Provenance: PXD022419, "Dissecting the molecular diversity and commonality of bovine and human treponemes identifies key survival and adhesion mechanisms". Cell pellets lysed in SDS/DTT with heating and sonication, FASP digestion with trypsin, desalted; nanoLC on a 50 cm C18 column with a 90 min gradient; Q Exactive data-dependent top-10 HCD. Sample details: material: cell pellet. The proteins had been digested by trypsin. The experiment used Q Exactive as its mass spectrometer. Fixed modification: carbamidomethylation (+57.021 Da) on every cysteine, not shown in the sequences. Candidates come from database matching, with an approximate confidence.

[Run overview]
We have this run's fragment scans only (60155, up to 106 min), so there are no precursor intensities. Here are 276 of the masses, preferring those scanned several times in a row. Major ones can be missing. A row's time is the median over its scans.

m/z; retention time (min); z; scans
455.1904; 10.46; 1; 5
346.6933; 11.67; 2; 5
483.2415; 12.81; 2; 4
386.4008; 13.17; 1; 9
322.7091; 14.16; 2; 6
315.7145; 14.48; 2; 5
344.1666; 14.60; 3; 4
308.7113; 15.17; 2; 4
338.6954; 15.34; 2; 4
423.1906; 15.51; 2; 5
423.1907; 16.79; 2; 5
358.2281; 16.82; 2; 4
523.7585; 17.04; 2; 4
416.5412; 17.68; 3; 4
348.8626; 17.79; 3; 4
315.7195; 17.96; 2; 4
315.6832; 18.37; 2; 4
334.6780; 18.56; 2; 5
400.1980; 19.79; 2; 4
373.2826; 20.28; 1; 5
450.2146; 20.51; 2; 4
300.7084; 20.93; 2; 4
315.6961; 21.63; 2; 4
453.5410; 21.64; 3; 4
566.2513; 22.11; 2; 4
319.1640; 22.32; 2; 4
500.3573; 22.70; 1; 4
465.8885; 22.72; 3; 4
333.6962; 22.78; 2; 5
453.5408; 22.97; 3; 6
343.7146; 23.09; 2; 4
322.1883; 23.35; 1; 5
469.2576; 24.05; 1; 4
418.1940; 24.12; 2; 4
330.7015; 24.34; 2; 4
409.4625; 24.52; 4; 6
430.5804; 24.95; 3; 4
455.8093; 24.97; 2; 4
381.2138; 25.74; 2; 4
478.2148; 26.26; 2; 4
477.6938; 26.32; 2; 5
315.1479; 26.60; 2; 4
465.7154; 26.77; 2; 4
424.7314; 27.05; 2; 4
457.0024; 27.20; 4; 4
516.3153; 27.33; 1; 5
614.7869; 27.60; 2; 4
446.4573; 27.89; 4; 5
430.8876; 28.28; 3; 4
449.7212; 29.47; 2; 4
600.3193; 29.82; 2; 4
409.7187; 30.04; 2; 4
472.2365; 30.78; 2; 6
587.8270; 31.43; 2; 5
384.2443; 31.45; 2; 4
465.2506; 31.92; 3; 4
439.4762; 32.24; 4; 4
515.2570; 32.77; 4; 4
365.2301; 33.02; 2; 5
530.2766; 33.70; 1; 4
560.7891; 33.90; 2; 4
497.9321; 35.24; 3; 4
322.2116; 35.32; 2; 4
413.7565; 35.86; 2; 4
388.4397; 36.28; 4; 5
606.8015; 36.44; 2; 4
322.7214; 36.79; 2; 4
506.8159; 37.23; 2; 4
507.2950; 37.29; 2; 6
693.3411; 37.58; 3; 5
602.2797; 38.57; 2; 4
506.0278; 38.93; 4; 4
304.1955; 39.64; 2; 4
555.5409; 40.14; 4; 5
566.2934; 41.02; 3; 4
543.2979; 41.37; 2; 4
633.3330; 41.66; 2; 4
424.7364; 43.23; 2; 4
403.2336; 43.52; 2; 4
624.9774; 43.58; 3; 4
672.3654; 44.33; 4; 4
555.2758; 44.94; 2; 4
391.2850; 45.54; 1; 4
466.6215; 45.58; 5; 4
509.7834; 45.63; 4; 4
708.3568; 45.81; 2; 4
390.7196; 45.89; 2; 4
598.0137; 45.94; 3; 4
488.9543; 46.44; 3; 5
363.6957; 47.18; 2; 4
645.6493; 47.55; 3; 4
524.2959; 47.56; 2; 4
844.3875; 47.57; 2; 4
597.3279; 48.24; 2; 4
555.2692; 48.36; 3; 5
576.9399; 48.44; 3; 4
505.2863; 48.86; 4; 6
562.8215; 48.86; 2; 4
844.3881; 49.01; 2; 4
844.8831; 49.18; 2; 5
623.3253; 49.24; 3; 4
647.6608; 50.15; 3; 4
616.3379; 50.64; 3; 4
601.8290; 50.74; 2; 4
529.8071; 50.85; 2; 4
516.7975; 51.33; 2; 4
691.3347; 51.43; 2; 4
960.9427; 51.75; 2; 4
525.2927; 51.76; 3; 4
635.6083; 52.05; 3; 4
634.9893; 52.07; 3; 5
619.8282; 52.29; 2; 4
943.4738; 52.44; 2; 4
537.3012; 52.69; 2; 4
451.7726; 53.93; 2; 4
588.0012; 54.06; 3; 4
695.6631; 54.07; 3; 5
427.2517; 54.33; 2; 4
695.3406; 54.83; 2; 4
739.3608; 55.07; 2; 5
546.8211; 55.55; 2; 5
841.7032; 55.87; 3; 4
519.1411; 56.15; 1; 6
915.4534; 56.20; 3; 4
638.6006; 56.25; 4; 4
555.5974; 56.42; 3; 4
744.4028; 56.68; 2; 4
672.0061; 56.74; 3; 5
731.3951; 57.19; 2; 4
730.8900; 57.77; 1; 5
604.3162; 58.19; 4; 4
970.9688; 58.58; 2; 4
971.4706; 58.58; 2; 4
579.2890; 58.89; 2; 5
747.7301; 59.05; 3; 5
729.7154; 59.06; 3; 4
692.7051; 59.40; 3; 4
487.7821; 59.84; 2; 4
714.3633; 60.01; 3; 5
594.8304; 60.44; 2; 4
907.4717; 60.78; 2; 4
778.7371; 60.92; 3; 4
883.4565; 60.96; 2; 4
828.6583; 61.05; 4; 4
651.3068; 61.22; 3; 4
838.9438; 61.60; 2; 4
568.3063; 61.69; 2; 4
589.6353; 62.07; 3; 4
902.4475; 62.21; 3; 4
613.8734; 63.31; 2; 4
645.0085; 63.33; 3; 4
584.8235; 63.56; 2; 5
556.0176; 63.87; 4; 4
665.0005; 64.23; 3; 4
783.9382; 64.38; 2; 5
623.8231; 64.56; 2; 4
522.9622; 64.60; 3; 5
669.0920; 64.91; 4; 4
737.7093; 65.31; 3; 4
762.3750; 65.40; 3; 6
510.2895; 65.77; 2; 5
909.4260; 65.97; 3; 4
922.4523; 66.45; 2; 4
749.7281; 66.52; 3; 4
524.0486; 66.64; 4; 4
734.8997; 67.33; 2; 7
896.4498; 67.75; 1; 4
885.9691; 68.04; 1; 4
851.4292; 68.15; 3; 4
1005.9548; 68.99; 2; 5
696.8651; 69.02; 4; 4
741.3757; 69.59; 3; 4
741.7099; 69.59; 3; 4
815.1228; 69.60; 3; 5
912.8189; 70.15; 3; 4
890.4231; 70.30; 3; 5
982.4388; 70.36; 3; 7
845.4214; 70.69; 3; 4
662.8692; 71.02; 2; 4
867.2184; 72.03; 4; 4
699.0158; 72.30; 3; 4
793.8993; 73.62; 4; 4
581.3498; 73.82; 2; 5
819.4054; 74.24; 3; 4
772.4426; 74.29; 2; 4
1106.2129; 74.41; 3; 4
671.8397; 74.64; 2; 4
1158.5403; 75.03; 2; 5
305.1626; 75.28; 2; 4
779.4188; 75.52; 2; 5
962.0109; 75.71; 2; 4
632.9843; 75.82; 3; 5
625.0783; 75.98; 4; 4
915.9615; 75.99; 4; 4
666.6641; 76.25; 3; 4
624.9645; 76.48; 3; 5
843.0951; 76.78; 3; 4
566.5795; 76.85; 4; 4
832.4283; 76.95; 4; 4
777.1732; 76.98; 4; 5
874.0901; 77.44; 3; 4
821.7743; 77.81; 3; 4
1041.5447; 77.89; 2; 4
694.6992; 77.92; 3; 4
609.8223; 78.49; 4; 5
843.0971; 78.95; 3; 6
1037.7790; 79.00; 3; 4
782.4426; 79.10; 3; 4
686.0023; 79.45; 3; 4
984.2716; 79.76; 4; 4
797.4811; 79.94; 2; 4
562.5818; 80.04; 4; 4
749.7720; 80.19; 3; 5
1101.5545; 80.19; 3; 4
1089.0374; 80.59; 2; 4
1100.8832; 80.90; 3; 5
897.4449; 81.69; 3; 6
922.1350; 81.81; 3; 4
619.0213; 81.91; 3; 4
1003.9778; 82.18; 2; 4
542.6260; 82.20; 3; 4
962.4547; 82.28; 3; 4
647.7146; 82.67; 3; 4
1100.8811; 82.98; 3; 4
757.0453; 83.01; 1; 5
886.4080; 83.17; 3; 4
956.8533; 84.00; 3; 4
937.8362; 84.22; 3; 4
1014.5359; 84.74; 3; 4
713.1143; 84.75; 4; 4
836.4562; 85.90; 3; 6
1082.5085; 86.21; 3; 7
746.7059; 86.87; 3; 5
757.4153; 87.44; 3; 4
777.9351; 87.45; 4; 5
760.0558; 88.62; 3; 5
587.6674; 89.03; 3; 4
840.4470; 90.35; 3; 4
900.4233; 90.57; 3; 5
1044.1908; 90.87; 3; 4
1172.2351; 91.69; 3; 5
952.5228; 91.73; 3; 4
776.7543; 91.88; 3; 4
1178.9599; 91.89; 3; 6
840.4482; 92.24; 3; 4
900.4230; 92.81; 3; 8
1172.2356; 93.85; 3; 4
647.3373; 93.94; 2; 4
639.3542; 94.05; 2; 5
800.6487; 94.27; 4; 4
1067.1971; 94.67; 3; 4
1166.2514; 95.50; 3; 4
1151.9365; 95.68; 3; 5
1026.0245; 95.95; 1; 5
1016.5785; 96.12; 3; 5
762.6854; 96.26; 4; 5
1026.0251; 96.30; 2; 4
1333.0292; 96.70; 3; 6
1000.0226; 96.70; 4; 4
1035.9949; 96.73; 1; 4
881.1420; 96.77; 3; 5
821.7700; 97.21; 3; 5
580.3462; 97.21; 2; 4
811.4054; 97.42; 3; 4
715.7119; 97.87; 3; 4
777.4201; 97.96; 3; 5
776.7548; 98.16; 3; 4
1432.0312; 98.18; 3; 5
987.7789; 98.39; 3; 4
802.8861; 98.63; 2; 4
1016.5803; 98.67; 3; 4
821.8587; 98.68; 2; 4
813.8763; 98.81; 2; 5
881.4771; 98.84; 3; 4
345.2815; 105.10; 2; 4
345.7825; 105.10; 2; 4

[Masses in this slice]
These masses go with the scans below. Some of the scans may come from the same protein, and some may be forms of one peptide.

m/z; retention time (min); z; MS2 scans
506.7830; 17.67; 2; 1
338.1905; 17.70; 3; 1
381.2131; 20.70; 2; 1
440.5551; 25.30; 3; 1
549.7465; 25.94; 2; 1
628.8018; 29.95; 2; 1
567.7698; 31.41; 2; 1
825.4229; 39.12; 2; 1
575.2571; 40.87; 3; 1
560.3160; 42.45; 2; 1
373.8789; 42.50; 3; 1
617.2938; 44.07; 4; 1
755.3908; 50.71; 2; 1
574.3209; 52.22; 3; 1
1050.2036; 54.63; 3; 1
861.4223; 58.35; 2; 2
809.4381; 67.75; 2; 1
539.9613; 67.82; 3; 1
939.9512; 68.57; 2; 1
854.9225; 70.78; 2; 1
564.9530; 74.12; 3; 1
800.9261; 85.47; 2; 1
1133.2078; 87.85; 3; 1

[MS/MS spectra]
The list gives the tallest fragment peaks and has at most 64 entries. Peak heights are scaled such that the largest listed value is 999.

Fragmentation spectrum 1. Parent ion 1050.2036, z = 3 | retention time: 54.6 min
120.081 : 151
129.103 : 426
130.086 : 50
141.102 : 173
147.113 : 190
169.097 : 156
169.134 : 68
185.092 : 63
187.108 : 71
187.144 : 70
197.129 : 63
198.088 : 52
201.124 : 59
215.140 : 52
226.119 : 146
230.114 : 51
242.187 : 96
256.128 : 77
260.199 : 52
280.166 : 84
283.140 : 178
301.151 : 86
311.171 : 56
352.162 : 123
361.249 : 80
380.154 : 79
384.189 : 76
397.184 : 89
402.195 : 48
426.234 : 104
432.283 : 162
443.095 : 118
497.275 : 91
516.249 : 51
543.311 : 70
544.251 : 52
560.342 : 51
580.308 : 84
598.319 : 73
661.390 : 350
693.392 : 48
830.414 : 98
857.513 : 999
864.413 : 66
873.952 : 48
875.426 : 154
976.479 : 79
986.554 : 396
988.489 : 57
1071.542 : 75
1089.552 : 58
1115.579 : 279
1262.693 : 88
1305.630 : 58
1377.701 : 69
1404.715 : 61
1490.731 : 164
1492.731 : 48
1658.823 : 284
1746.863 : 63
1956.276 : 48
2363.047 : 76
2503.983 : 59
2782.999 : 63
Peak identities:
147.113,y1 +K
260.199,y2 +L
361.249,y3 +T
432.283,y4 +A
560.342,y5 +Q
661.390,y6 +T
857.513,y8 +PV
986.554,y9 +E
1115.579,y10 +E
242.187,b2 +LK
875.426,b9
976.479,b10 +T
1089.552,b11 +I
1490.731,b16
1658.823,b18 +PA
129.103,y1-H2O
130.086,y1-NH3
543.311,y5-NH3
1071.542,b11-H2O
1492.731,b31-H2O 2+
141.102,internal PA-CO
169.097,internal PA
169.134,internal PV-CO
185.092,internal SP
187.108,internal SV
187.144,internal TI-CO
197.129,internal PV
201.124,internal VT
215.140,internal TI
226.119,internal PAG
230.114,internal TQ
256.128,internal SPA
283.140,internal PAGG
301.151,internal KDG
397.184,internal PAGGN
426.234,internal PVTQ
497.275,internal PVTQA
544.251,internal PAGGNF
598.319,internal PVTQAT
120.081,immonium F
Call: LKDGSMGSVTIGGTVSPAGGNFEEPVTQATLK
Confidence in the match: 0.90

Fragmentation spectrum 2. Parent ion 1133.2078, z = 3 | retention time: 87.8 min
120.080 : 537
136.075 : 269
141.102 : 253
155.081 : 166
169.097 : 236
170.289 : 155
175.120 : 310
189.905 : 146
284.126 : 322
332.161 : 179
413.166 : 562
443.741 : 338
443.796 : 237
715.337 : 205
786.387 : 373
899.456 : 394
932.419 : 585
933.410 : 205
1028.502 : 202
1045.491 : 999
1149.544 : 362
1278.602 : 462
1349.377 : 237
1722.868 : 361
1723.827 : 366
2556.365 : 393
Peak identities:
175.120,y1 +R
715.337,y5
786.387,y6 +A
899.456,y7 +I
1149.544,y9 +SY
1278.602,y10 +E
1722.868,y14
932.419,b8
1045.491,b9 +I
141.102,internal PA-CO
155.081,internal PG
169.097,internal PA
284.126,internal PGE
332.161,internal PAY
413.166,internal PGEE
120.080,immonium F
136.075,immonium Y
Call: EMSGRLEEIPGEEAFPAYLESYIATFYER
Confidence in the match: 0.90

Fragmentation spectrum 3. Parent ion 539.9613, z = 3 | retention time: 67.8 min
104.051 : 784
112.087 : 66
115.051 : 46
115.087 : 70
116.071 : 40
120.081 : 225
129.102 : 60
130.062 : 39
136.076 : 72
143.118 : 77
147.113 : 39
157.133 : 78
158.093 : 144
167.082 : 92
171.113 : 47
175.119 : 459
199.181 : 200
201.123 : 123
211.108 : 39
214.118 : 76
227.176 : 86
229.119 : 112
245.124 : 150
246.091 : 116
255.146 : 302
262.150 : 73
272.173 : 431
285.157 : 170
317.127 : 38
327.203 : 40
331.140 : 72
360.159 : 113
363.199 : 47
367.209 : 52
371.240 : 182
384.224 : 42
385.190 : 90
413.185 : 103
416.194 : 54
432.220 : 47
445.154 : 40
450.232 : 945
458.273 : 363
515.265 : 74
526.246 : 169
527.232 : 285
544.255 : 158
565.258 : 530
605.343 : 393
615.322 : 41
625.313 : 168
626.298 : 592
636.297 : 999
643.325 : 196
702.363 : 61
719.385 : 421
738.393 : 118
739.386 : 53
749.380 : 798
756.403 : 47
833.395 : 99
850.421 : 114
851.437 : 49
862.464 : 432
Peak identities:
175.119,y1 +R
262.150,y2 +S
363.199,y3 +T
450.232,y4 +S
565.258,y5 +D
636.297,y6 +A
749.380,y7 +L
862.464,y8 +L
317.127,b3 +QMG
544.255,b5 +LN
643.325,b6 +V
756.403,b7 +L
158.093,y1-NH3
245.124,y2-NH3
432.220,y4-H2O
413.185,b4-NH3
526.246,b5-H2O
527.232,b5-NH3
625.313,b6-H2O
626.298,b6-NH3
738.393,b7-H2O
739.386,b7-NH3
143.118,internal GL-CO
171.113,internal GL
199.181,internal LL-CO
214.118,internal NV
227.176,internal LL
285.157,internal GLN
327.203,internal LNV
384.224,internal GLNV
416.194,internal MGLN
104.051,immonium M
112.087,immonium R-NH3
Call: QMGLNVLLLADSTSR
Confidence in the match: 0.99

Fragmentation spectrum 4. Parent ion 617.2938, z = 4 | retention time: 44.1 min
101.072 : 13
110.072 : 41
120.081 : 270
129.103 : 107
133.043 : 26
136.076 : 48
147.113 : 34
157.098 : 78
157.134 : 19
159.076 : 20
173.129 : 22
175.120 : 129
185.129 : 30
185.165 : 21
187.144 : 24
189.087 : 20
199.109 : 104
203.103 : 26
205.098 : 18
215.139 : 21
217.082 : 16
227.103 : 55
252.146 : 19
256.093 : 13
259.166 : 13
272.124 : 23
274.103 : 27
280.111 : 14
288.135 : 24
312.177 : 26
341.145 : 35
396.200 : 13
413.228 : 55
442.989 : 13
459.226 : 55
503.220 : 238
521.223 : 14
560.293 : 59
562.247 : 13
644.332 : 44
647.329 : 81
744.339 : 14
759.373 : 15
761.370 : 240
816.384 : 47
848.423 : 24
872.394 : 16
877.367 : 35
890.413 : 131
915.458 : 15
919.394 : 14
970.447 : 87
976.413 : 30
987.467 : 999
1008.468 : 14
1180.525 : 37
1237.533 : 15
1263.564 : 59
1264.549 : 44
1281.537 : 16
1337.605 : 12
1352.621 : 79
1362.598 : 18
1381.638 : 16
Peak identities:
175.120,y1 +R
312.177,y2 +H
413.228,y3 +T
560.293,y4 +F
647.329,y5 +S
761.370,y6 +N
890.413,y7 +E
987.467,y8 +P
157.098,b2 +VG
272.124,b3 +D
915.458,b9
396.200,y3-NH3
744.339,y6-NH3
872.394,y7-H2O
970.447,y8-NH3
129.103,a2
159.076,internal GT
187.144,internal TL-CO
189.087,internal DT-CO
199.109,internal PE-CO
205.098,internal FG
215.139,internal TL
217.082,internal DT
227.103,internal PE
256.093,internal GDT-H2O
274.103,internal GDT
341.145,internal PEN
110.072,immonium H
120.081,immonium F
133.043,immonium C(cam)
Call: VGDTLTRGDCFGTVPENSFTHR
Confidence in the match: 0.99

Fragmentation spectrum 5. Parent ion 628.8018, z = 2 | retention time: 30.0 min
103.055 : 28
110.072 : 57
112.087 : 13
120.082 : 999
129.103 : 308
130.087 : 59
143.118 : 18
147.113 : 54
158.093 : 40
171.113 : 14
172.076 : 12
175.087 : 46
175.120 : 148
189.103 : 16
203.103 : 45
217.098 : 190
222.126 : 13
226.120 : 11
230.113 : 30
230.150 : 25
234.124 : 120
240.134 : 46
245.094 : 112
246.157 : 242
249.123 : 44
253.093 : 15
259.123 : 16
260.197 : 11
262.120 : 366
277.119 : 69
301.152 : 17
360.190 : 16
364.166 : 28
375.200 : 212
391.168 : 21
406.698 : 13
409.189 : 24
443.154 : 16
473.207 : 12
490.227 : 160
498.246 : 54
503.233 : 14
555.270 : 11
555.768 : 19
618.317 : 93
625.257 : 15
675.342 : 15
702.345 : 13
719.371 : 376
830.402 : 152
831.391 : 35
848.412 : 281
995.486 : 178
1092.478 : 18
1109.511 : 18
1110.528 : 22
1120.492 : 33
Peak identities:
175.120,y1 +R
246.157,y2 +A
375.200,y3 +E
490.227,y4 +D
618.317,y5 +K
719.371,y6 +T
360.190,y6 2+
848.412,y7 +E
995.486,y8 +F
498.246,y8 2+
1109.511,y9 +N
555.270,y9 2+
262.120,b2 +FN
409.189,b3 +F
158.093,y1-NH3
473.207,y4-NH3
301.152,y5-NH3 2+
702.345,y6-NH3
830.402,y7-H2O
831.391,y7-NH3
245.094,b2-NH3
234.124,a2
230.150,internal TK
249.123,internal FE-CO
277.119,internal FE
112.087,immonium R-NH3
120.082,immonium F
Call: FNFETKDEAR
Confidence in the match: 0.99

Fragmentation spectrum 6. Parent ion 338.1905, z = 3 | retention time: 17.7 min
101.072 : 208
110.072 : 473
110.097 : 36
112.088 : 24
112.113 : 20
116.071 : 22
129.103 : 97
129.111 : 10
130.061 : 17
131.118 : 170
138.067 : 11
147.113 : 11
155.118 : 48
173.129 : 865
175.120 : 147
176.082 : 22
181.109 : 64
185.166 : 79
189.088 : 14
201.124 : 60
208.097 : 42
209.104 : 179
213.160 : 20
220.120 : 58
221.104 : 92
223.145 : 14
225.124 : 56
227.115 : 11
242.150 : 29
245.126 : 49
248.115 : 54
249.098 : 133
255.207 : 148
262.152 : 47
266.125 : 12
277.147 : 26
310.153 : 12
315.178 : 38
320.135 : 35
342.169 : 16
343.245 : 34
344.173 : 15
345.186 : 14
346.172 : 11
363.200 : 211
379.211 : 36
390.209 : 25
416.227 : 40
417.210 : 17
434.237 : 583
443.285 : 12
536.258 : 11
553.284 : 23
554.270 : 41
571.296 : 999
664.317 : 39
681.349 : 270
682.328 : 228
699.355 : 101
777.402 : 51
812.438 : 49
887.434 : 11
Peak identities:
175.120,y1 +R
262.152,y2 +S
363.200,y3 +T
434.237,y4 +A
571.296,y5 +H
699.355,y6 +Q
812.438,y7 +L
201.124,b2 +TV
245.126,y2-NH3
345.186,y3-H2O
346.172,y3-NH3
416.227,y4-H2O
417.210,y4-NH3
553.284,y5-H2O
554.270,y5-NH3
277.147,y5-H2O 2+
681.349,y6-H2O
682.328,y6-NH3
173.129,a2
181.109,internal HA-CO
185.166,internal VL-CO
189.088,internal TS
209.104,internal HA
213.160,internal VL
242.150,internal LQ
266.125,internal QH
310.153,internal HAT
379.211,internal LQH
101.072,immonium Q
110.072,immonium H
112.088,immonium R-NH3
Call: TVLQHATSR
Confidence in the match: 0.99

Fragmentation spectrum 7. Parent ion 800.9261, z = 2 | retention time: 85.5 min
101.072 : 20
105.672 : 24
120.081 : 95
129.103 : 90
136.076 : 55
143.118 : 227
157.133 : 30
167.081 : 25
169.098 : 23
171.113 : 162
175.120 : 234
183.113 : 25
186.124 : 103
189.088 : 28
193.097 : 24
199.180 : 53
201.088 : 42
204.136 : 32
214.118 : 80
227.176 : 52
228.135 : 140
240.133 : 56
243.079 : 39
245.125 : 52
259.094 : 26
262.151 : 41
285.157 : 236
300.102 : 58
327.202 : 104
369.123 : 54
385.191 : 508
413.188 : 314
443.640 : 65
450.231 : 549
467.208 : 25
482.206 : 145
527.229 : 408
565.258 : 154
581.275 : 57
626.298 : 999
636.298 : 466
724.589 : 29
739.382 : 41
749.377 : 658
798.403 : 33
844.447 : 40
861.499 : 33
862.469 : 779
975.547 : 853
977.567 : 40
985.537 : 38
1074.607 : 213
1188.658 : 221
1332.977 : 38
Relative to scan 3, the neutral mass is about 17.02 Da lighter. Shared peaks include scan 3's y1, y2, y4, y5, y6, y7 and y8. Shifted by that mass: scan 3's b3 to 300.102, b5 to 527.229, b6 to 626.298, b7 to 739.382.
Peak identities:
175.120,y1 +R
262.151,y2 +S
450.231,y4 +ST
565.258,y5 +D
636.298,y6 +A
749.377,y7 +L
862.469,y8 +L
975.547,y9 +L
1074.607,y10 +V
1188.658,y11 +N
243.079,b2 +[Gln->pyro-Glu]-QM
300.102,b3 +G
413.188,b4 +L
527.229,b5 +N
626.298,b6 +V
739.382,b7 +L
245.125,y2-NH3
844.447,y8-H2O
385.191,a4
143.118,internal GL-CO
171.113,internal GL
186.124,internal NV-CO
189.088,internal ST
199.180,internal LL-CO
214.118,internal NV
227.176,internal LL
228.135,internal LN
285.157,internal GLN
327.202,internal LNV
101.072,immonium Q
Call: [Gln->pyro-Glu]-QMGLNVLLLADSTSR
Confidence in the match: 0.99

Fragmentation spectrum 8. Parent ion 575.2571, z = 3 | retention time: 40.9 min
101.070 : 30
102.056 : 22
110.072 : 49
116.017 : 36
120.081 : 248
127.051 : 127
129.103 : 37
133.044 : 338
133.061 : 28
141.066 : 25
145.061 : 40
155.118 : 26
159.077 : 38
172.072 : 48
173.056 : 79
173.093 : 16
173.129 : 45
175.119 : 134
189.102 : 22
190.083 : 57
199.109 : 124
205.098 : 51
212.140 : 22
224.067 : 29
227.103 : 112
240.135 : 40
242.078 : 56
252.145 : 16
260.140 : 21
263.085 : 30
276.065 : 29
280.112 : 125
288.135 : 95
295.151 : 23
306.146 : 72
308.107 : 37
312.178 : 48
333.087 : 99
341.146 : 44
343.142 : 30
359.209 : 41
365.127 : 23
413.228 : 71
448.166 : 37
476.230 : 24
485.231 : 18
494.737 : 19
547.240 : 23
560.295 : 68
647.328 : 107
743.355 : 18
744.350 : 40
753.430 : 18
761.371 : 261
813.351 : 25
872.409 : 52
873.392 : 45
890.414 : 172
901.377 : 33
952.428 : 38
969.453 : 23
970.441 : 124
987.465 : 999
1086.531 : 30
Relative to scan 4, the neutral mass is about 742.40 Da lighter. The peaks in common include that scan's y1, y2, y3, y4, y5, y6, y7 and y8. Shifted by that mass: that scan's b9 to 173.056 (b2 here).
Peak identities:
175.119,y1 +R
312.178,y2 +H
413.228,y3 +T
560.295,y4 +F
647.328,y5 +S
761.371,y6 +N
890.414,y7 +E
987.465,y8 +P
1086.531,y9 +V
173.056,b2 +GD
333.087,b3 +C
295.151,y2-NH3
743.355,y6-H2O
744.350,y6-NH3
872.409,y7-H2O
873.392,y7-NH3
969.453,y8-H2O
970.441,y8-NH3
485.231,y8-H2O 2+
145.061,a2
141.066,internal GT-H2O
159.077,internal GT
199.109,internal PE-CO
205.098,internal FG
227.103,internal PE
276.065,internal DC
280.112,internal CF-CO
288.135,internal FGT-H2O
306.146,internal FGT
308.107,internal CF
341.146,internal PEN
365.127,internal CFG
102.056,immonium E
110.072,immonium H
120.081,immonium F
133.044,immonium C(cam)
Call: GDCFGTVPENSFTHR
Confidence in the match: 0.99

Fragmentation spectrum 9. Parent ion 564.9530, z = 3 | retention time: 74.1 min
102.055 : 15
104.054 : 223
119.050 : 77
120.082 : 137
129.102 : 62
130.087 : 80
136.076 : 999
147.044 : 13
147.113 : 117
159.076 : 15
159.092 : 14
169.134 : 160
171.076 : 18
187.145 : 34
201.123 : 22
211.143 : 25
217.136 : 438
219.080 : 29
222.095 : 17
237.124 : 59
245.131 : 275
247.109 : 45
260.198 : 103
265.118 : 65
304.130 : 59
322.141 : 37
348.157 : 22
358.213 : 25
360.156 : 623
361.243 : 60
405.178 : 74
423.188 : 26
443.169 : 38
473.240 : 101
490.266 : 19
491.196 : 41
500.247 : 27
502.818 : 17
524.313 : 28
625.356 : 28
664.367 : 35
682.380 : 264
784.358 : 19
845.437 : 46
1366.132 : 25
Peak identities:
147.113,y1 +K
260.198,y2 +L
361.243,y3 +T
524.313,y4 +Y
625.356,y5 +T
682.380,y6 +G
845.437,y7 +Y
245.131,b2 +IM
358.213,b3 +L
129.102,y1-H2O
130.087,y1-NH3
664.367,y6-H2O
217.136,a2
159.076,internal GT
211.143,internal LP
237.124,internal TY-CO
247.109,internal TY-H2O
265.118,internal TY
304.130,internal YGT-H2O
322.141,internal YGT
360.156,internal PFD
423.188,internal GTYT
473.240,internal LPFD
491.196,internal PFDM
104.054,immonium M
120.082,immonium F
136.076,immonium Y
Call: IMLPFDMYGTYTLK
Confidence in the match: 0.99

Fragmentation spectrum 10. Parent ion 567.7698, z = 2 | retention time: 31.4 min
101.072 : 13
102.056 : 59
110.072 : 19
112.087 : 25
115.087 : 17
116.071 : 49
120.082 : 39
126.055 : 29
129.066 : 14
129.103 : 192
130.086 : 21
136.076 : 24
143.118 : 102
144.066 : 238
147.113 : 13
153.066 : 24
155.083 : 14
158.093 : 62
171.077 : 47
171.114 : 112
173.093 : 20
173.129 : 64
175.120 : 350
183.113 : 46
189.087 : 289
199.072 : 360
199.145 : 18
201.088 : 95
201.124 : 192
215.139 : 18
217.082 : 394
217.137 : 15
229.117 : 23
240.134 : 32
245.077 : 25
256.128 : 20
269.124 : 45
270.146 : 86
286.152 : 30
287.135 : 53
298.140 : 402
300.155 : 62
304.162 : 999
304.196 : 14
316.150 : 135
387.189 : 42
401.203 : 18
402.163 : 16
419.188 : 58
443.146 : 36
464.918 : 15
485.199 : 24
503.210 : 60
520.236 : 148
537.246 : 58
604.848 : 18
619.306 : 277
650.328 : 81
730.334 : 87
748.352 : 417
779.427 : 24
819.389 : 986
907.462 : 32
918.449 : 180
Peak identities:
175.120,y1 +R
304.162,y2 +E
419.188,y3 +D
520.236,y4 +T
619.306,y5 +V
748.352,y6 +E
819.389,y7 +A
918.449,y8 +V
217.082,b2 +DT
316.150,b3 +V
387.189,b4 +A
158.093,y1-NH3
286.152,y2-H2O
287.135,y2-NH3
402.163,y3-NH3
503.210,y4-NH3
730.334,y6-H2O
199.072,b2-H2O
298.140,b3-H2O
189.087,a2
143.118,internal VA-CO
171.114,internal VA
173.093,internal AE-CO
173.129,internal TV-CO
183.113,internal TV-H2O
201.088,internal AE
201.124,internal TV
229.117,internal EV
245.077,internal DE
300.155,internal VAE
401.203,internal TVAE
102.056,immonium E
112.087,immonium R-NH3
Call: DTVAEVTDER
Confidence in the match: 0.99

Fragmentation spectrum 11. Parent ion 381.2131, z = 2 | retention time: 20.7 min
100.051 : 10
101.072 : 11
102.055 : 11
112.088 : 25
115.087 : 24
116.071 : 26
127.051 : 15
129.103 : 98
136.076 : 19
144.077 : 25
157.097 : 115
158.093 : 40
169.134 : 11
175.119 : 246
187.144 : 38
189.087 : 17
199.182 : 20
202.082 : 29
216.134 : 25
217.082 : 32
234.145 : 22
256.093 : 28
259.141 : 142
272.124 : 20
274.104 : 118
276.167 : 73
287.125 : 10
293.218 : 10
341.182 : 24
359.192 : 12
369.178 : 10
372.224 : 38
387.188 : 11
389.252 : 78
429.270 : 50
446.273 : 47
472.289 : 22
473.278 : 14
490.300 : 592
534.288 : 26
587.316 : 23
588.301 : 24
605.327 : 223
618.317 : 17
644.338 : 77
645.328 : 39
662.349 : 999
Relative to scan 4, the neutral mass is about 1704.73 Da lighter. Shared peaks include scan 4's b2, b3 and y1.
Peak identities:
175.119,y1 +R
276.167,y2 +T
389.252,y3 +L
490.300,y4 +T
605.327,y5 +D
662.349,y6 +G
157.097,b2 +VG
272.124,b3 +D
158.093,y1-NH3
259.141,y2-NH3
372.224,y3-NH3
472.289,y4-H2O
473.278,y4-NH3
587.316,y5-H2O
588.301,y5-NH3
644.338,y6-H2O
645.328,y6-NH3
129.103,a2
189.087,internal DT-CO
217.082,internal DT
256.093,internal GDT-H2O
274.104,internal GDT
387.188,internal GDTL
112.088,immonium R-NH3
Call: VGDTLTR
Confidence in the match: 0.99

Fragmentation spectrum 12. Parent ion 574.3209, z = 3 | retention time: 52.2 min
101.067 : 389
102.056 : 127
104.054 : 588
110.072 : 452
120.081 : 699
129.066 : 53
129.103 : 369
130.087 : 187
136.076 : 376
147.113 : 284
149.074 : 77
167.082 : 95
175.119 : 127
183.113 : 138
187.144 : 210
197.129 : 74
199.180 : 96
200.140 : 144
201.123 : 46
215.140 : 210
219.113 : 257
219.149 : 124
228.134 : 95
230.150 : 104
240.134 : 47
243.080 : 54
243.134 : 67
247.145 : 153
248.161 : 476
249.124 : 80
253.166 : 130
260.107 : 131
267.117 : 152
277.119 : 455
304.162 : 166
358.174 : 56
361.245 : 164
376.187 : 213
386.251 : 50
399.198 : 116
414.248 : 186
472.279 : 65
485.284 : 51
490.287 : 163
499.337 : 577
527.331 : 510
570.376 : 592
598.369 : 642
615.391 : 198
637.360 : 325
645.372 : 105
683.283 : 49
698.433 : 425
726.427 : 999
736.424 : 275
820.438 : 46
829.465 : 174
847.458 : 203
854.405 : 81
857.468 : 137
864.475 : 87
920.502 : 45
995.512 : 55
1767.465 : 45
Peak identities:
147.113,y1 +K
248.161,y2 +T
361.245,y3 +I
490.287,y4 +E
637.360,y5 +F
736.424,y6 +V
864.475,y7 +Q
414.248,b4
527.331,b5 +I
598.369,b6 +A
726.427,b7 +Q
857.468,b8 +M
129.103,y1-H2O
130.087,y1-NH3
230.150,y2-H2O
472.279,y4-H2O
847.458,y7-NH3
253.166,b2-NH3
386.251,a4
499.337,a5
570.376,a6
698.433,a7
183.113,internal SI-H2O
187.144,internal IT-CO
197.129,internal IT-H2O
200.140,internal QV-CO
201.123,internal SI
215.140,internal IT
219.149,internal VF-CO
228.134,internal QV
243.134,internal EI
247.145,internal VF
249.124,internal FE-CO
260.107,internal QM
277.119,internal FE
358.174,internal VFE-H2O
376.187,internal VFE
102.056,immonium E
104.054,immonium M
120.081,immonium F
Call: IRGSIAQMQVFEITK
Confidence in the match: 0.99

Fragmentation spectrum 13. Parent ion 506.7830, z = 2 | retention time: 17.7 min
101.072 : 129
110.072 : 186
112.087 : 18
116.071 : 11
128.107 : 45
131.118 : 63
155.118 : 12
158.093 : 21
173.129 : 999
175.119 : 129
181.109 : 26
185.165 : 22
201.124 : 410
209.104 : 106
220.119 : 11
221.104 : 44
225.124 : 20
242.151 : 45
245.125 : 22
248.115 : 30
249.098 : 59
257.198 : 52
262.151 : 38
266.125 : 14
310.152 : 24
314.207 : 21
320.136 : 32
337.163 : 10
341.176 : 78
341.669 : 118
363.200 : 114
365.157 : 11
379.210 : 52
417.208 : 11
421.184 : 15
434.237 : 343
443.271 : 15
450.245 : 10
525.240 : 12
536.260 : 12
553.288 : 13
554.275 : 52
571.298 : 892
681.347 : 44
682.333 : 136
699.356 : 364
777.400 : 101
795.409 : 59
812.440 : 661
The same neutral mass as scan 6, at another charge and at about the same time. The peaks in common include scan 6's b2, y1, y2, y3, y4, y5, y6 and y7.
Peak identities:
175.119,y1 +R
262.151,y2 +S
363.200,y3 +T
434.237,y4 +A
571.298,y5 +H
699.356,y6 +Q
812.440,y7 +L
201.124,b2 +TV
314.207,b3 +L
158.093,y1-NH3
245.125,y2-NH3
417.208,y4-NH3
553.288,y5-H2O
554.275,y5-NH3
681.347,y6-H2O
682.333,y6-NH3
341.176,y6-H2O 2+
341.669,y6-NH3 2+
795.409,y7-NH3
173.129,a2
181.109,internal HA-CO
209.104,internal HA
242.151,internal LQ
266.125,internal QH
310.152,internal HAT
337.163,internal QHA
379.210,internal LQH
450.245,internal LQHA
101.072,immonium Q
110.072,immonium H
112.087,immonium R-NH3
Call: TVLQHATSR
Confidence in the match: 0.99

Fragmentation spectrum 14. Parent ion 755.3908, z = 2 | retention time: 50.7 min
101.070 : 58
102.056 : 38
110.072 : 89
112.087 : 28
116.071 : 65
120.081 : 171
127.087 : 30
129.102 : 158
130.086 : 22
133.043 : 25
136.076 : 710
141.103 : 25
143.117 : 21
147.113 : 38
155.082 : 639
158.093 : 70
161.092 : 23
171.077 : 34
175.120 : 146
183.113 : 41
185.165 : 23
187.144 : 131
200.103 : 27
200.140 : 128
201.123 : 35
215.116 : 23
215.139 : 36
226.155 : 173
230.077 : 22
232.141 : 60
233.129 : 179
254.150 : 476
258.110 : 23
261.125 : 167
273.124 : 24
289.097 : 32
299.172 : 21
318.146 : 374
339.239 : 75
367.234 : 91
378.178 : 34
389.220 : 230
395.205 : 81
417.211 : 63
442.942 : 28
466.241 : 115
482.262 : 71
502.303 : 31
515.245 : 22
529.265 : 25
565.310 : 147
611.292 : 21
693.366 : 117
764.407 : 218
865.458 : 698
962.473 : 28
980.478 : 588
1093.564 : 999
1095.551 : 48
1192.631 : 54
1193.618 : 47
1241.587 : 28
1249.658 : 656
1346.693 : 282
Peak identities:
175.120,y1 +R
232.141,y2 +G
395.205,y3 +Y
466.241,y4 +A
565.310,y5 +V
693.366,y6 +Q
764.407,y7 +A
865.458,y8 +T
980.478,y9 +D
1093.564,y10 +L
1192.631,y11 +V
1249.658,y12 +G
1346.693,y13 +P
261.125,b2 +YP
318.146,b3 +G
417.211,b4 +V
158.093,y1-NH3
215.116,y2-NH3
378.178,y3-NH3
962.473,y9-H2O
233.129,a2
389.220,a4
127.087,internal PG-CO
155.082,internal PG
200.103,internal AQ
254.150,internal PGV
299.172,internal AQV
367.234,internal PGVL
482.262,internal PGVLD
101.070,immonium Q
112.087,immonium R-NH3
136.076,immonium Y
Call: YPGVLDTAQVAYGR
Confidence in the match: 0.99

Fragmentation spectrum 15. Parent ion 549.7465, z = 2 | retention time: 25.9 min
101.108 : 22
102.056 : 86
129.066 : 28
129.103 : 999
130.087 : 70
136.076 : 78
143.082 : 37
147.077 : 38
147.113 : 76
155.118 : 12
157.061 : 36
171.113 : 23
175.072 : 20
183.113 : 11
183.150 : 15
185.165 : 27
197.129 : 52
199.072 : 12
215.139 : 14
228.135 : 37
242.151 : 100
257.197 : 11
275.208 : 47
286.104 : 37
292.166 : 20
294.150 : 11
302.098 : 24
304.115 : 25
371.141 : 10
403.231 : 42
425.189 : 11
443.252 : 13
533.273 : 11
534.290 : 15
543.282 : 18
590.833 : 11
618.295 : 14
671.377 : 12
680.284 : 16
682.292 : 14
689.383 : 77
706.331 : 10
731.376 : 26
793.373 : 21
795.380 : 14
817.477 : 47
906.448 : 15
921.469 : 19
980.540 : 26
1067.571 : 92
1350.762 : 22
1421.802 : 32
Peak identities:
147.113,y1 +K
294.150,y2 +M[Oxidation]
425.189,y3 +M
682.292,y5 +EQ
795.380,y6 +I
175.072,b2 +SS
304.115,b3 +E
129.103,y1-H2O
130.087,y1-NH3
618.295,y5-CH4SO
731.376,y6-CH4SO
157.061,b2-H2O
286.104,b3-H2O
147.077,a2
101.108,immonium K
102.056,immonium E
Call: SSEIEQMM[Oxidation]K
Confidence in the match: 0.85
Close rivals: anything else, probability 0.15

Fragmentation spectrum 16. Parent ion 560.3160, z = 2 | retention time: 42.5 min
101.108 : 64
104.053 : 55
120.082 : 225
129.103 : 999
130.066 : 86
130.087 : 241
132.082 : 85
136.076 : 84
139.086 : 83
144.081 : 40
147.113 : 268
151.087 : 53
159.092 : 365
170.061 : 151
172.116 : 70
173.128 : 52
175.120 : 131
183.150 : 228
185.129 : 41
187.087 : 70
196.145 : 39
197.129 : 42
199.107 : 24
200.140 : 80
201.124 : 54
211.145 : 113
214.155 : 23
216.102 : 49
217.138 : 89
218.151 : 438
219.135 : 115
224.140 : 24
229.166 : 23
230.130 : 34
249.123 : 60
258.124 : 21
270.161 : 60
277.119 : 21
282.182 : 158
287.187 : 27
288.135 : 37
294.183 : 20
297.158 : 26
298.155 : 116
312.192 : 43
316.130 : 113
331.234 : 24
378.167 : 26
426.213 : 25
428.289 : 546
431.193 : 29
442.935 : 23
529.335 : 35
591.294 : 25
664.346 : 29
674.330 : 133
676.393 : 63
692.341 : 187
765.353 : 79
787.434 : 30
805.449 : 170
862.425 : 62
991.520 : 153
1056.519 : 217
Peak identities:
147.113,y1 +K
218.151,y2 +A
331.234,y3 +I
428.289,y4 +P
529.335,y5 +T
805.449,y7 +EF
991.520,y8 +W
591.294,b4
692.341,b5 +T
129.103,y1-H2O
130.087,y1-NH3
200.140,y2-H2O
201.124,y2-NH3
787.434,y7-H2O
298.155,b2-NH3
426.213,b3-H2O
674.330,b5-H2O
101.108,a1
287.187,a2
664.346,a5
183.150,internal PI-CO
185.129,internal IA
199.107,internal TP
211.145,internal PI
249.123,internal FT
277.119,internal EF
282.182,internal PIA
288.135,internal WE-CO
294.183,internal TPI-H2O
312.192,internal TPI
316.130,internal WE
378.167,internal EFT
120.082,immonium F
159.092,immonium W
Call: KWEFTPIAK
Confidence in the match: 0.99

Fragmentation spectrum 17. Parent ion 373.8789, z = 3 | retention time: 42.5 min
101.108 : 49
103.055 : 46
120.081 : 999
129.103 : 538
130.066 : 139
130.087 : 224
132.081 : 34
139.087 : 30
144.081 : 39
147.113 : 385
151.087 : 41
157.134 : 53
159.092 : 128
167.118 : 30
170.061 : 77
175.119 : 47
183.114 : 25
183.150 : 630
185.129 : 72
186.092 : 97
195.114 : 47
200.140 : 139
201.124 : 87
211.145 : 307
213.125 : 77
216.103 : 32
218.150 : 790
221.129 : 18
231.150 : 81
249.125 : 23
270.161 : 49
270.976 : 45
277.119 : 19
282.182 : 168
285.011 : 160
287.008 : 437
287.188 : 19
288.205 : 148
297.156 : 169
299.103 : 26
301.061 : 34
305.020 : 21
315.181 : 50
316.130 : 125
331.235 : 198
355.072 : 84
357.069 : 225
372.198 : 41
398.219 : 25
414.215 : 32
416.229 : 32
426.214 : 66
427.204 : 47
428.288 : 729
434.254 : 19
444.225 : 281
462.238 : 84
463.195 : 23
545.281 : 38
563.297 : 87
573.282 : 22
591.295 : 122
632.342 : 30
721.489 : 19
Same neutral mass as scan 16, in a different charge state and at about the same time. Recurring here: that scan's b4, y1, y2, y3 and y4.
Peak identities:
147.113,y1 +K
218.150,y2 +A
331.235,y3 +I
428.288,y4 +P
315.181,b2 +KW
444.225,b3 +E
591.295,b4 +F
129.103,y1-H2O
130.087,y1-NH3
200.140,y2-H2O
201.124,y2-NH3
426.214,b3-H2O
573.282,b4-H2O
101.108,a1
287.188,a2
416.229,a3
563.297,a4
157.134,internal IA-CO
183.150,internal PI-CO
185.129,internal IA
211.145,internal PI
221.129,internal FT-CO
249.125,internal FT
277.119,internal EF
282.182,internal PIA
316.130,internal WE
120.081,immonium F
159.092,immonium W
Call: KWEFTPIAK
Confidence in the match: 0.99

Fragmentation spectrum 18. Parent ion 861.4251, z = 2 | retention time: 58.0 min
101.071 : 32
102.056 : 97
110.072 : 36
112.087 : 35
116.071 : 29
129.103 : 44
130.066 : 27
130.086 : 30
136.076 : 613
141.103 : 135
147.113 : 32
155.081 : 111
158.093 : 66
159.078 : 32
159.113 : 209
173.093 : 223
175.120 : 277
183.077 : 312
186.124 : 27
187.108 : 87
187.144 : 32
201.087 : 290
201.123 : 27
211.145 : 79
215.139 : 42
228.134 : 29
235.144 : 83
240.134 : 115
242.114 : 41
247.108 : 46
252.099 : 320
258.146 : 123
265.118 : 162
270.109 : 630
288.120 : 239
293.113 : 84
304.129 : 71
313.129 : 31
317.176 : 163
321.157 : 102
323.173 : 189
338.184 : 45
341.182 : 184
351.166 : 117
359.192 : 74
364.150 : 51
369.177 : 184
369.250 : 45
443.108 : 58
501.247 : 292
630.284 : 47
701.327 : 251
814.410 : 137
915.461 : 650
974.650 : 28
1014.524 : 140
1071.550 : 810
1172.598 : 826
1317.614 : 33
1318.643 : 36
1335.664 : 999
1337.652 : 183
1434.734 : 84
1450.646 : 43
Peak identities:
175.120,y1 +R
338.184,y2 +Y
501.247,y3 +Y
630.284,y4 +E
701.327,y5 +A
814.410,y6 +L
915.461,y7 +T
1014.524,y8 +V
1071.550,y9 +G
1172.598,y10 +T
1335.664,y11 +Y
1434.734,y12 +V
201.087,b2 +EA
288.120,b3 +S
158.093,y1-NH3
321.157,y2-NH3
1318.643,y11-NH3
183.077,b2-H2O
270.109,b3-H2O
369.177,b4-H2O
102.056,a1
173.093,a2
159.078,internal AS
159.113,internal SV-CO
187.108,internal SV
187.144,internal TL-CO
201.123,internal VT
215.139,internal TL
240.134,internal ASV-H2O
247.108,internal YT-H2O
258.146,internal ASV
265.118,internal YT
293.113,internal EY
359.192,internal TGVT
364.150,internal AEY
112.087,immonium R-NH3
136.076,immonium Y
Call: EASVYTGVTLAEYYR
Confidence in the match: 0.99

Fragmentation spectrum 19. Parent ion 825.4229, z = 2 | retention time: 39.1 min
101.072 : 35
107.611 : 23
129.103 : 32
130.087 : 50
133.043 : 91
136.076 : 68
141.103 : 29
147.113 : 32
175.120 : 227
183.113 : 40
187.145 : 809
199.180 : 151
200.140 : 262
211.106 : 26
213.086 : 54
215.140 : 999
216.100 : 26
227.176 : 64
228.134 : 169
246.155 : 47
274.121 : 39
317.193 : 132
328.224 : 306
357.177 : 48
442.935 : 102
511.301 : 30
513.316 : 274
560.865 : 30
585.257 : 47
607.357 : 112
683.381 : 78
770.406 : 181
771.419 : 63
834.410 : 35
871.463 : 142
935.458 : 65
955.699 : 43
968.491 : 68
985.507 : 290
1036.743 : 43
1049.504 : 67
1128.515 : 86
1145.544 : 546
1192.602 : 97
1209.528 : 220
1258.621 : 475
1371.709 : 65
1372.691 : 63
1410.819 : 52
Peak identities:
175.120,y1 +R
246.155,y2 +A
317.193,y3 +A
513.316,y5 +PV
834.410,y8 +SSM[Oxidation]
935.458,y9 +T
1049.504,y10 +N
1209.528,y11 +C
215.140,b2 +TI
328.224,b3 +I
683.381,y7-CH4SO
871.463,y9-CH4SO
985.507,y10-CH4SO
1145.544,y11-CH4SO
1258.621,y12-CH4SO
1371.709,y13-CH4SO
187.145,a2
199.180,internal II-CO
216.100,internal NT
227.176,internal II
274.121,internal IC
133.043,immonium C(cam)
Call: TIIICNTSSM[Oxidation]PVAAR
Confidence in the match: 0.99

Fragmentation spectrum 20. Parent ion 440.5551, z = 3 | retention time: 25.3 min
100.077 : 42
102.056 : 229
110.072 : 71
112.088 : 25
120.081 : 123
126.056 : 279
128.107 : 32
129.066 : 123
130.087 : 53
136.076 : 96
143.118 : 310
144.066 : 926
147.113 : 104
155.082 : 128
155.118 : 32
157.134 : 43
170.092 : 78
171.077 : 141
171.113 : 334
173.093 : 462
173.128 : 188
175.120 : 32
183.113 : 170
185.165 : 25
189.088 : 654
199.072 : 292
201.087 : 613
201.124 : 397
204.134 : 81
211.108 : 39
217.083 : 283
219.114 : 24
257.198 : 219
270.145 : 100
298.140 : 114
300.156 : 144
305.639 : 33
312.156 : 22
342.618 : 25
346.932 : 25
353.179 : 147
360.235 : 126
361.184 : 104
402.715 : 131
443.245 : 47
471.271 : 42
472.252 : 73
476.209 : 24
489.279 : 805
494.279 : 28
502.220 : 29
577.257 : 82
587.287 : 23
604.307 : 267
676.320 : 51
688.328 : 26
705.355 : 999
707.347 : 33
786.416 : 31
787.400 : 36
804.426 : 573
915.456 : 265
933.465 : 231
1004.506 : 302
Compared with scan 10, the neutral mass is about 185.12 Da heavier. The peaks in common include scan 10's b2. Moved by the same mass: scan 10's y1 to 360.235 (y3 here), y2 to 489.279 (y4 here), y3 to 604.307 (y5 here), y4 to 705.355 (y6 here), y5 to 804.426 (y7 here).
Peak identities:
147.113,y1 +K
204.134,y2 +G
360.235,y3 +R
489.279,y4 +E
604.307,y5 +D
705.355,y6 +T
353.179,y6 2+
804.426,y7 +V
402.715,y7 2+
933.465,y8 +E
1004.506,y9 +A
217.083,b2 +DT
130.087,y1-NH3
471.271,y4-H2O
472.252,y4-NH3
587.287,y5-NH3
688.328,y6-NH3
786.416,y7-H2O
787.400,y7-NH3
915.456,y8-H2O
199.072,b2-H2O
298.140,b3-H2O
189.088,a2
143.118,internal VA-CO
171.113,internal VA
173.093,internal AE-CO
173.128,internal TV-CO
183.113,internal TV-H2O
201.087,internal AE
201.124,internal TV
300.156,internal VAE
102.056,immonium E
112.088,immonium R-NH3
Call: DTVAEVTDERGK
Confidence in the match: 0.99

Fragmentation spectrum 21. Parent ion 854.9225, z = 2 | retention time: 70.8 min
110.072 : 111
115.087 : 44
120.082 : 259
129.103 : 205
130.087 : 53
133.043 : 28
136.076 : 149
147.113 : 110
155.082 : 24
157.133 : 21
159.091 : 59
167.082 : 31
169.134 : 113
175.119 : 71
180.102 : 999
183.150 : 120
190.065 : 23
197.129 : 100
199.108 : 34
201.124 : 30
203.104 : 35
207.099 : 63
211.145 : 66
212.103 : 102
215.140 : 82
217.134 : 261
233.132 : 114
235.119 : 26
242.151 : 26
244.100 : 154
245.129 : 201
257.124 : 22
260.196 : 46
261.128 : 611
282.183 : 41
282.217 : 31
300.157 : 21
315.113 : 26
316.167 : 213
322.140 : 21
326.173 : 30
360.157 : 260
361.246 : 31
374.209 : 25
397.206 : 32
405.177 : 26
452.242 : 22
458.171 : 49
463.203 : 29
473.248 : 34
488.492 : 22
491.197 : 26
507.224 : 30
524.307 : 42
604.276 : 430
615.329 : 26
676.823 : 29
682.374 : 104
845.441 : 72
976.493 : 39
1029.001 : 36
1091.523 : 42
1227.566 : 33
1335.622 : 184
Against scan 9, this peptide measures about 15.99 Da heavier. Shared peaks include scan 9's y1, y2, y3, y4, y6 and y7. Moved by the same mass: scan 9's b2 to 261.128, b3 to 374.209.
Peak identities:
147.113,y1 +K
260.196,y2 +L
361.246,y3 +T
524.307,y4 +Y
682.374,y6 +GT
845.441,y7 +Y
976.493,y8 +M
1091.523,y9 +D
1335.622,y11 +PF
261.128,b2 +IM[Oxidation]
374.209,b3 +L
129.103,y1-H2O
130.087,y1-NH3
197.129,b2-CH4SO
233.132,a2
322.140,internal YGT
360.157,internal PFD
491.197,internal PFDM
120.082,immonium F
136.076,immonium Y
Call: IM[Oxidation]LPFDMYGTYTLK
Confidence in the match: 0.99

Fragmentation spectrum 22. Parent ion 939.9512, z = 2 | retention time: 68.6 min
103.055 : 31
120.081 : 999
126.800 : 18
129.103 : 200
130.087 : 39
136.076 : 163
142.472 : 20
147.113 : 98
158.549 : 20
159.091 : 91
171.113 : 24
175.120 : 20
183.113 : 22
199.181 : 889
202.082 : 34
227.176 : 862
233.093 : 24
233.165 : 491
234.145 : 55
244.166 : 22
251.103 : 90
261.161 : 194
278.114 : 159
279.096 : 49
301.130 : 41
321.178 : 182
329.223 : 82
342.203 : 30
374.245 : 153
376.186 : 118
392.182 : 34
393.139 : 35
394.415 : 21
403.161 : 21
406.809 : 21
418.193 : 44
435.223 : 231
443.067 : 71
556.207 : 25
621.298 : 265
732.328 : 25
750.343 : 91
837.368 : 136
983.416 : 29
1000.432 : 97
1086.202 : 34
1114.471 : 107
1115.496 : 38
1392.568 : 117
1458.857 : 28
Peak identities:
147.113,y1 +K
234.145,y2 +S
321.178,y3 +S
435.223,y4 +N
621.298,y5 +W
750.343,y6 +E
837.368,y7 +S
1000.432,y8 +Y
1114.471,y9 +N
1392.568,y11 +DY
227.176,b2 +LL
374.245,b3 +F
129.103,y1-H2O
130.087,y1-NH3
418.193,y4-NH3
732.328,y6-H2O
983.416,y8-NH3
199.181,a2
202.082,internal NS
233.093,internal YS-H2O
233.165,internal LF-CO
251.103,internal YS
261.161,internal LF
278.114,internal YN
279.096,internal DY
301.130,internal WN
376.186,internal FID
392.182,internal IDY
393.139,internal DYN
403.161,internal SEW
556.207,internal DYNY
120.081,immonium F
136.076,immonium Y
159.091,immonium W
Call: LLFIDYNYSEWNSSK
Confidence in the match: 0.99

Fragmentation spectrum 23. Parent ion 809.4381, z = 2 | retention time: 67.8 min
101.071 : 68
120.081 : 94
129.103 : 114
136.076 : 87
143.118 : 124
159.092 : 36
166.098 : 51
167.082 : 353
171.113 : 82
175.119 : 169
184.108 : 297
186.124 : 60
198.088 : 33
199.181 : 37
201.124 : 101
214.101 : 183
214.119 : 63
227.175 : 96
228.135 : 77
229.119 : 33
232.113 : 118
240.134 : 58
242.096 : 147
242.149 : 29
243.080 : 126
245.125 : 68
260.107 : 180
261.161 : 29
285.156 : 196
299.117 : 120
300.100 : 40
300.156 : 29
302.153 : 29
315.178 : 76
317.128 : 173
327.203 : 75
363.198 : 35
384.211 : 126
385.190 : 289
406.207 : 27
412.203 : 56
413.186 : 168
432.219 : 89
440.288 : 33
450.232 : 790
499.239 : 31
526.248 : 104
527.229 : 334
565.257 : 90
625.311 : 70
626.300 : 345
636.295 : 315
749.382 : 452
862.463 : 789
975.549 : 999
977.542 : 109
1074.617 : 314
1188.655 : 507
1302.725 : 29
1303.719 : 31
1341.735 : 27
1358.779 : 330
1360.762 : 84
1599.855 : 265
Same neutral mass as scan 3, at another charge and at about the same time. Shared peaks include scan 3's b3, y1, y3, y4, y5, y6, y7 and y8.
Peak identities:
175.119,y1 +R
363.198,y3 +TS
450.232,y4 +S
565.257,y5 +D
636.295,y6 +A
749.382,y7 +L
862.463,y8 +L
975.549,y9 +L
1074.617,y10 +V
1188.655,y11 +N
1358.779,y13 +GL
260.107,b2 +QM
317.128,b3 +G
245.125,y2-NH3
432.219,y4-H2O
1341.735,y13-NH3
242.096,b2-H2O
243.080,b2-NH3
299.117,b3-H2O
300.100,b3-NH3
412.203,b4-H2O
413.186,b4-NH3
526.248,b5-H2O
527.229,b5-NH3
625.311,b6-H2O
626.300,b6-NH3
101.071,a1
232.113,a2
143.118,internal GL-CO
171.113,internal GL
186.124,internal NV-CO
199.181,internal LL-CO
214.119,internal NV
227.175,internal LL
228.135,internal LN
285.156,internal GLN
300.156,internal LAD
302.153,internal MGL
327.203,internal LNV
440.288,internal LNVL
Call: QMGLNVLLLADSTSR
Confidence in the match: 0.99

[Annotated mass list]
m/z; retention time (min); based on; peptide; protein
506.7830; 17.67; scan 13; TVLQHATSR; atpA
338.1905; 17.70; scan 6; TVLQHATSR; atpA
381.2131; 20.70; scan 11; VGDTLTR; atpA
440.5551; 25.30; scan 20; DTVAEVTDERGK; atpA
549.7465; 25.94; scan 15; SSEIEQMM[Oxidation]K; atpA
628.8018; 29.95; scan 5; FNFETKDEAR; atpA
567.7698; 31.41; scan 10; DTVAEVTDER; atpA
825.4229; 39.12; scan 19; TIIICNTSSM[Oxidation]PVAAR; atpA
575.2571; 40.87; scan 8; GDCFGTVPENSFTHR; atpA
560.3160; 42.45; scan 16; KWEFTPIAK; atpA
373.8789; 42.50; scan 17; KWEFTPIAK; atpA
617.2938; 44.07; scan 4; VGDTLTRGDCFGTVPENSFTHR; atpA
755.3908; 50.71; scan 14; YPGVLDTAQVAYGR; atpA
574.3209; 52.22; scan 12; IRGSIAQMQVFEITK; atpA
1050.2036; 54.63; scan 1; LKDGSMGSVTIGGTVSPAGGNFEEPVTQATLK; atpA
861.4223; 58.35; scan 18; EASVYTGVTLAEYYR; atpA
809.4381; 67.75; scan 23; QMGLNVLLLADSTSR; atpA
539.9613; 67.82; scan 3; QMGLNVLLLADSTSR; atpA
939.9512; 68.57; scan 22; LLFIDYNYSEWNSSK; atpA
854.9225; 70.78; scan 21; IM[Oxidation]LPFDMYGTYTLK; atpA
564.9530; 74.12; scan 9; IMLPFDMYGTYTLK; atpA
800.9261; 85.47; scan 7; [Gln->pyro-Glu]-QMGLNVLLLADSTSR; atpA
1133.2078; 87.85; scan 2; EMSGRLEEIPGEEAFPAYLESYIATFYER; atpA

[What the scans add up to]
- Scans 1, 2, 3, 4, 5, 6, 7, 8, 9, 10, 11, 12, 13, 14, 15, 16, 17, 18, 19, 20, 21, 22 and 23: 18 peptides of V-type ATP synthase alpha chain (atpA, A0A0B7GVM1, Treponema phagedenis). These scans cover residues 46-60, 120-164, 176-187, 246-254, 296-340, 347-375, 381-412, 442-455, 461-469, 527-536 and 544-558 of its 591 residues.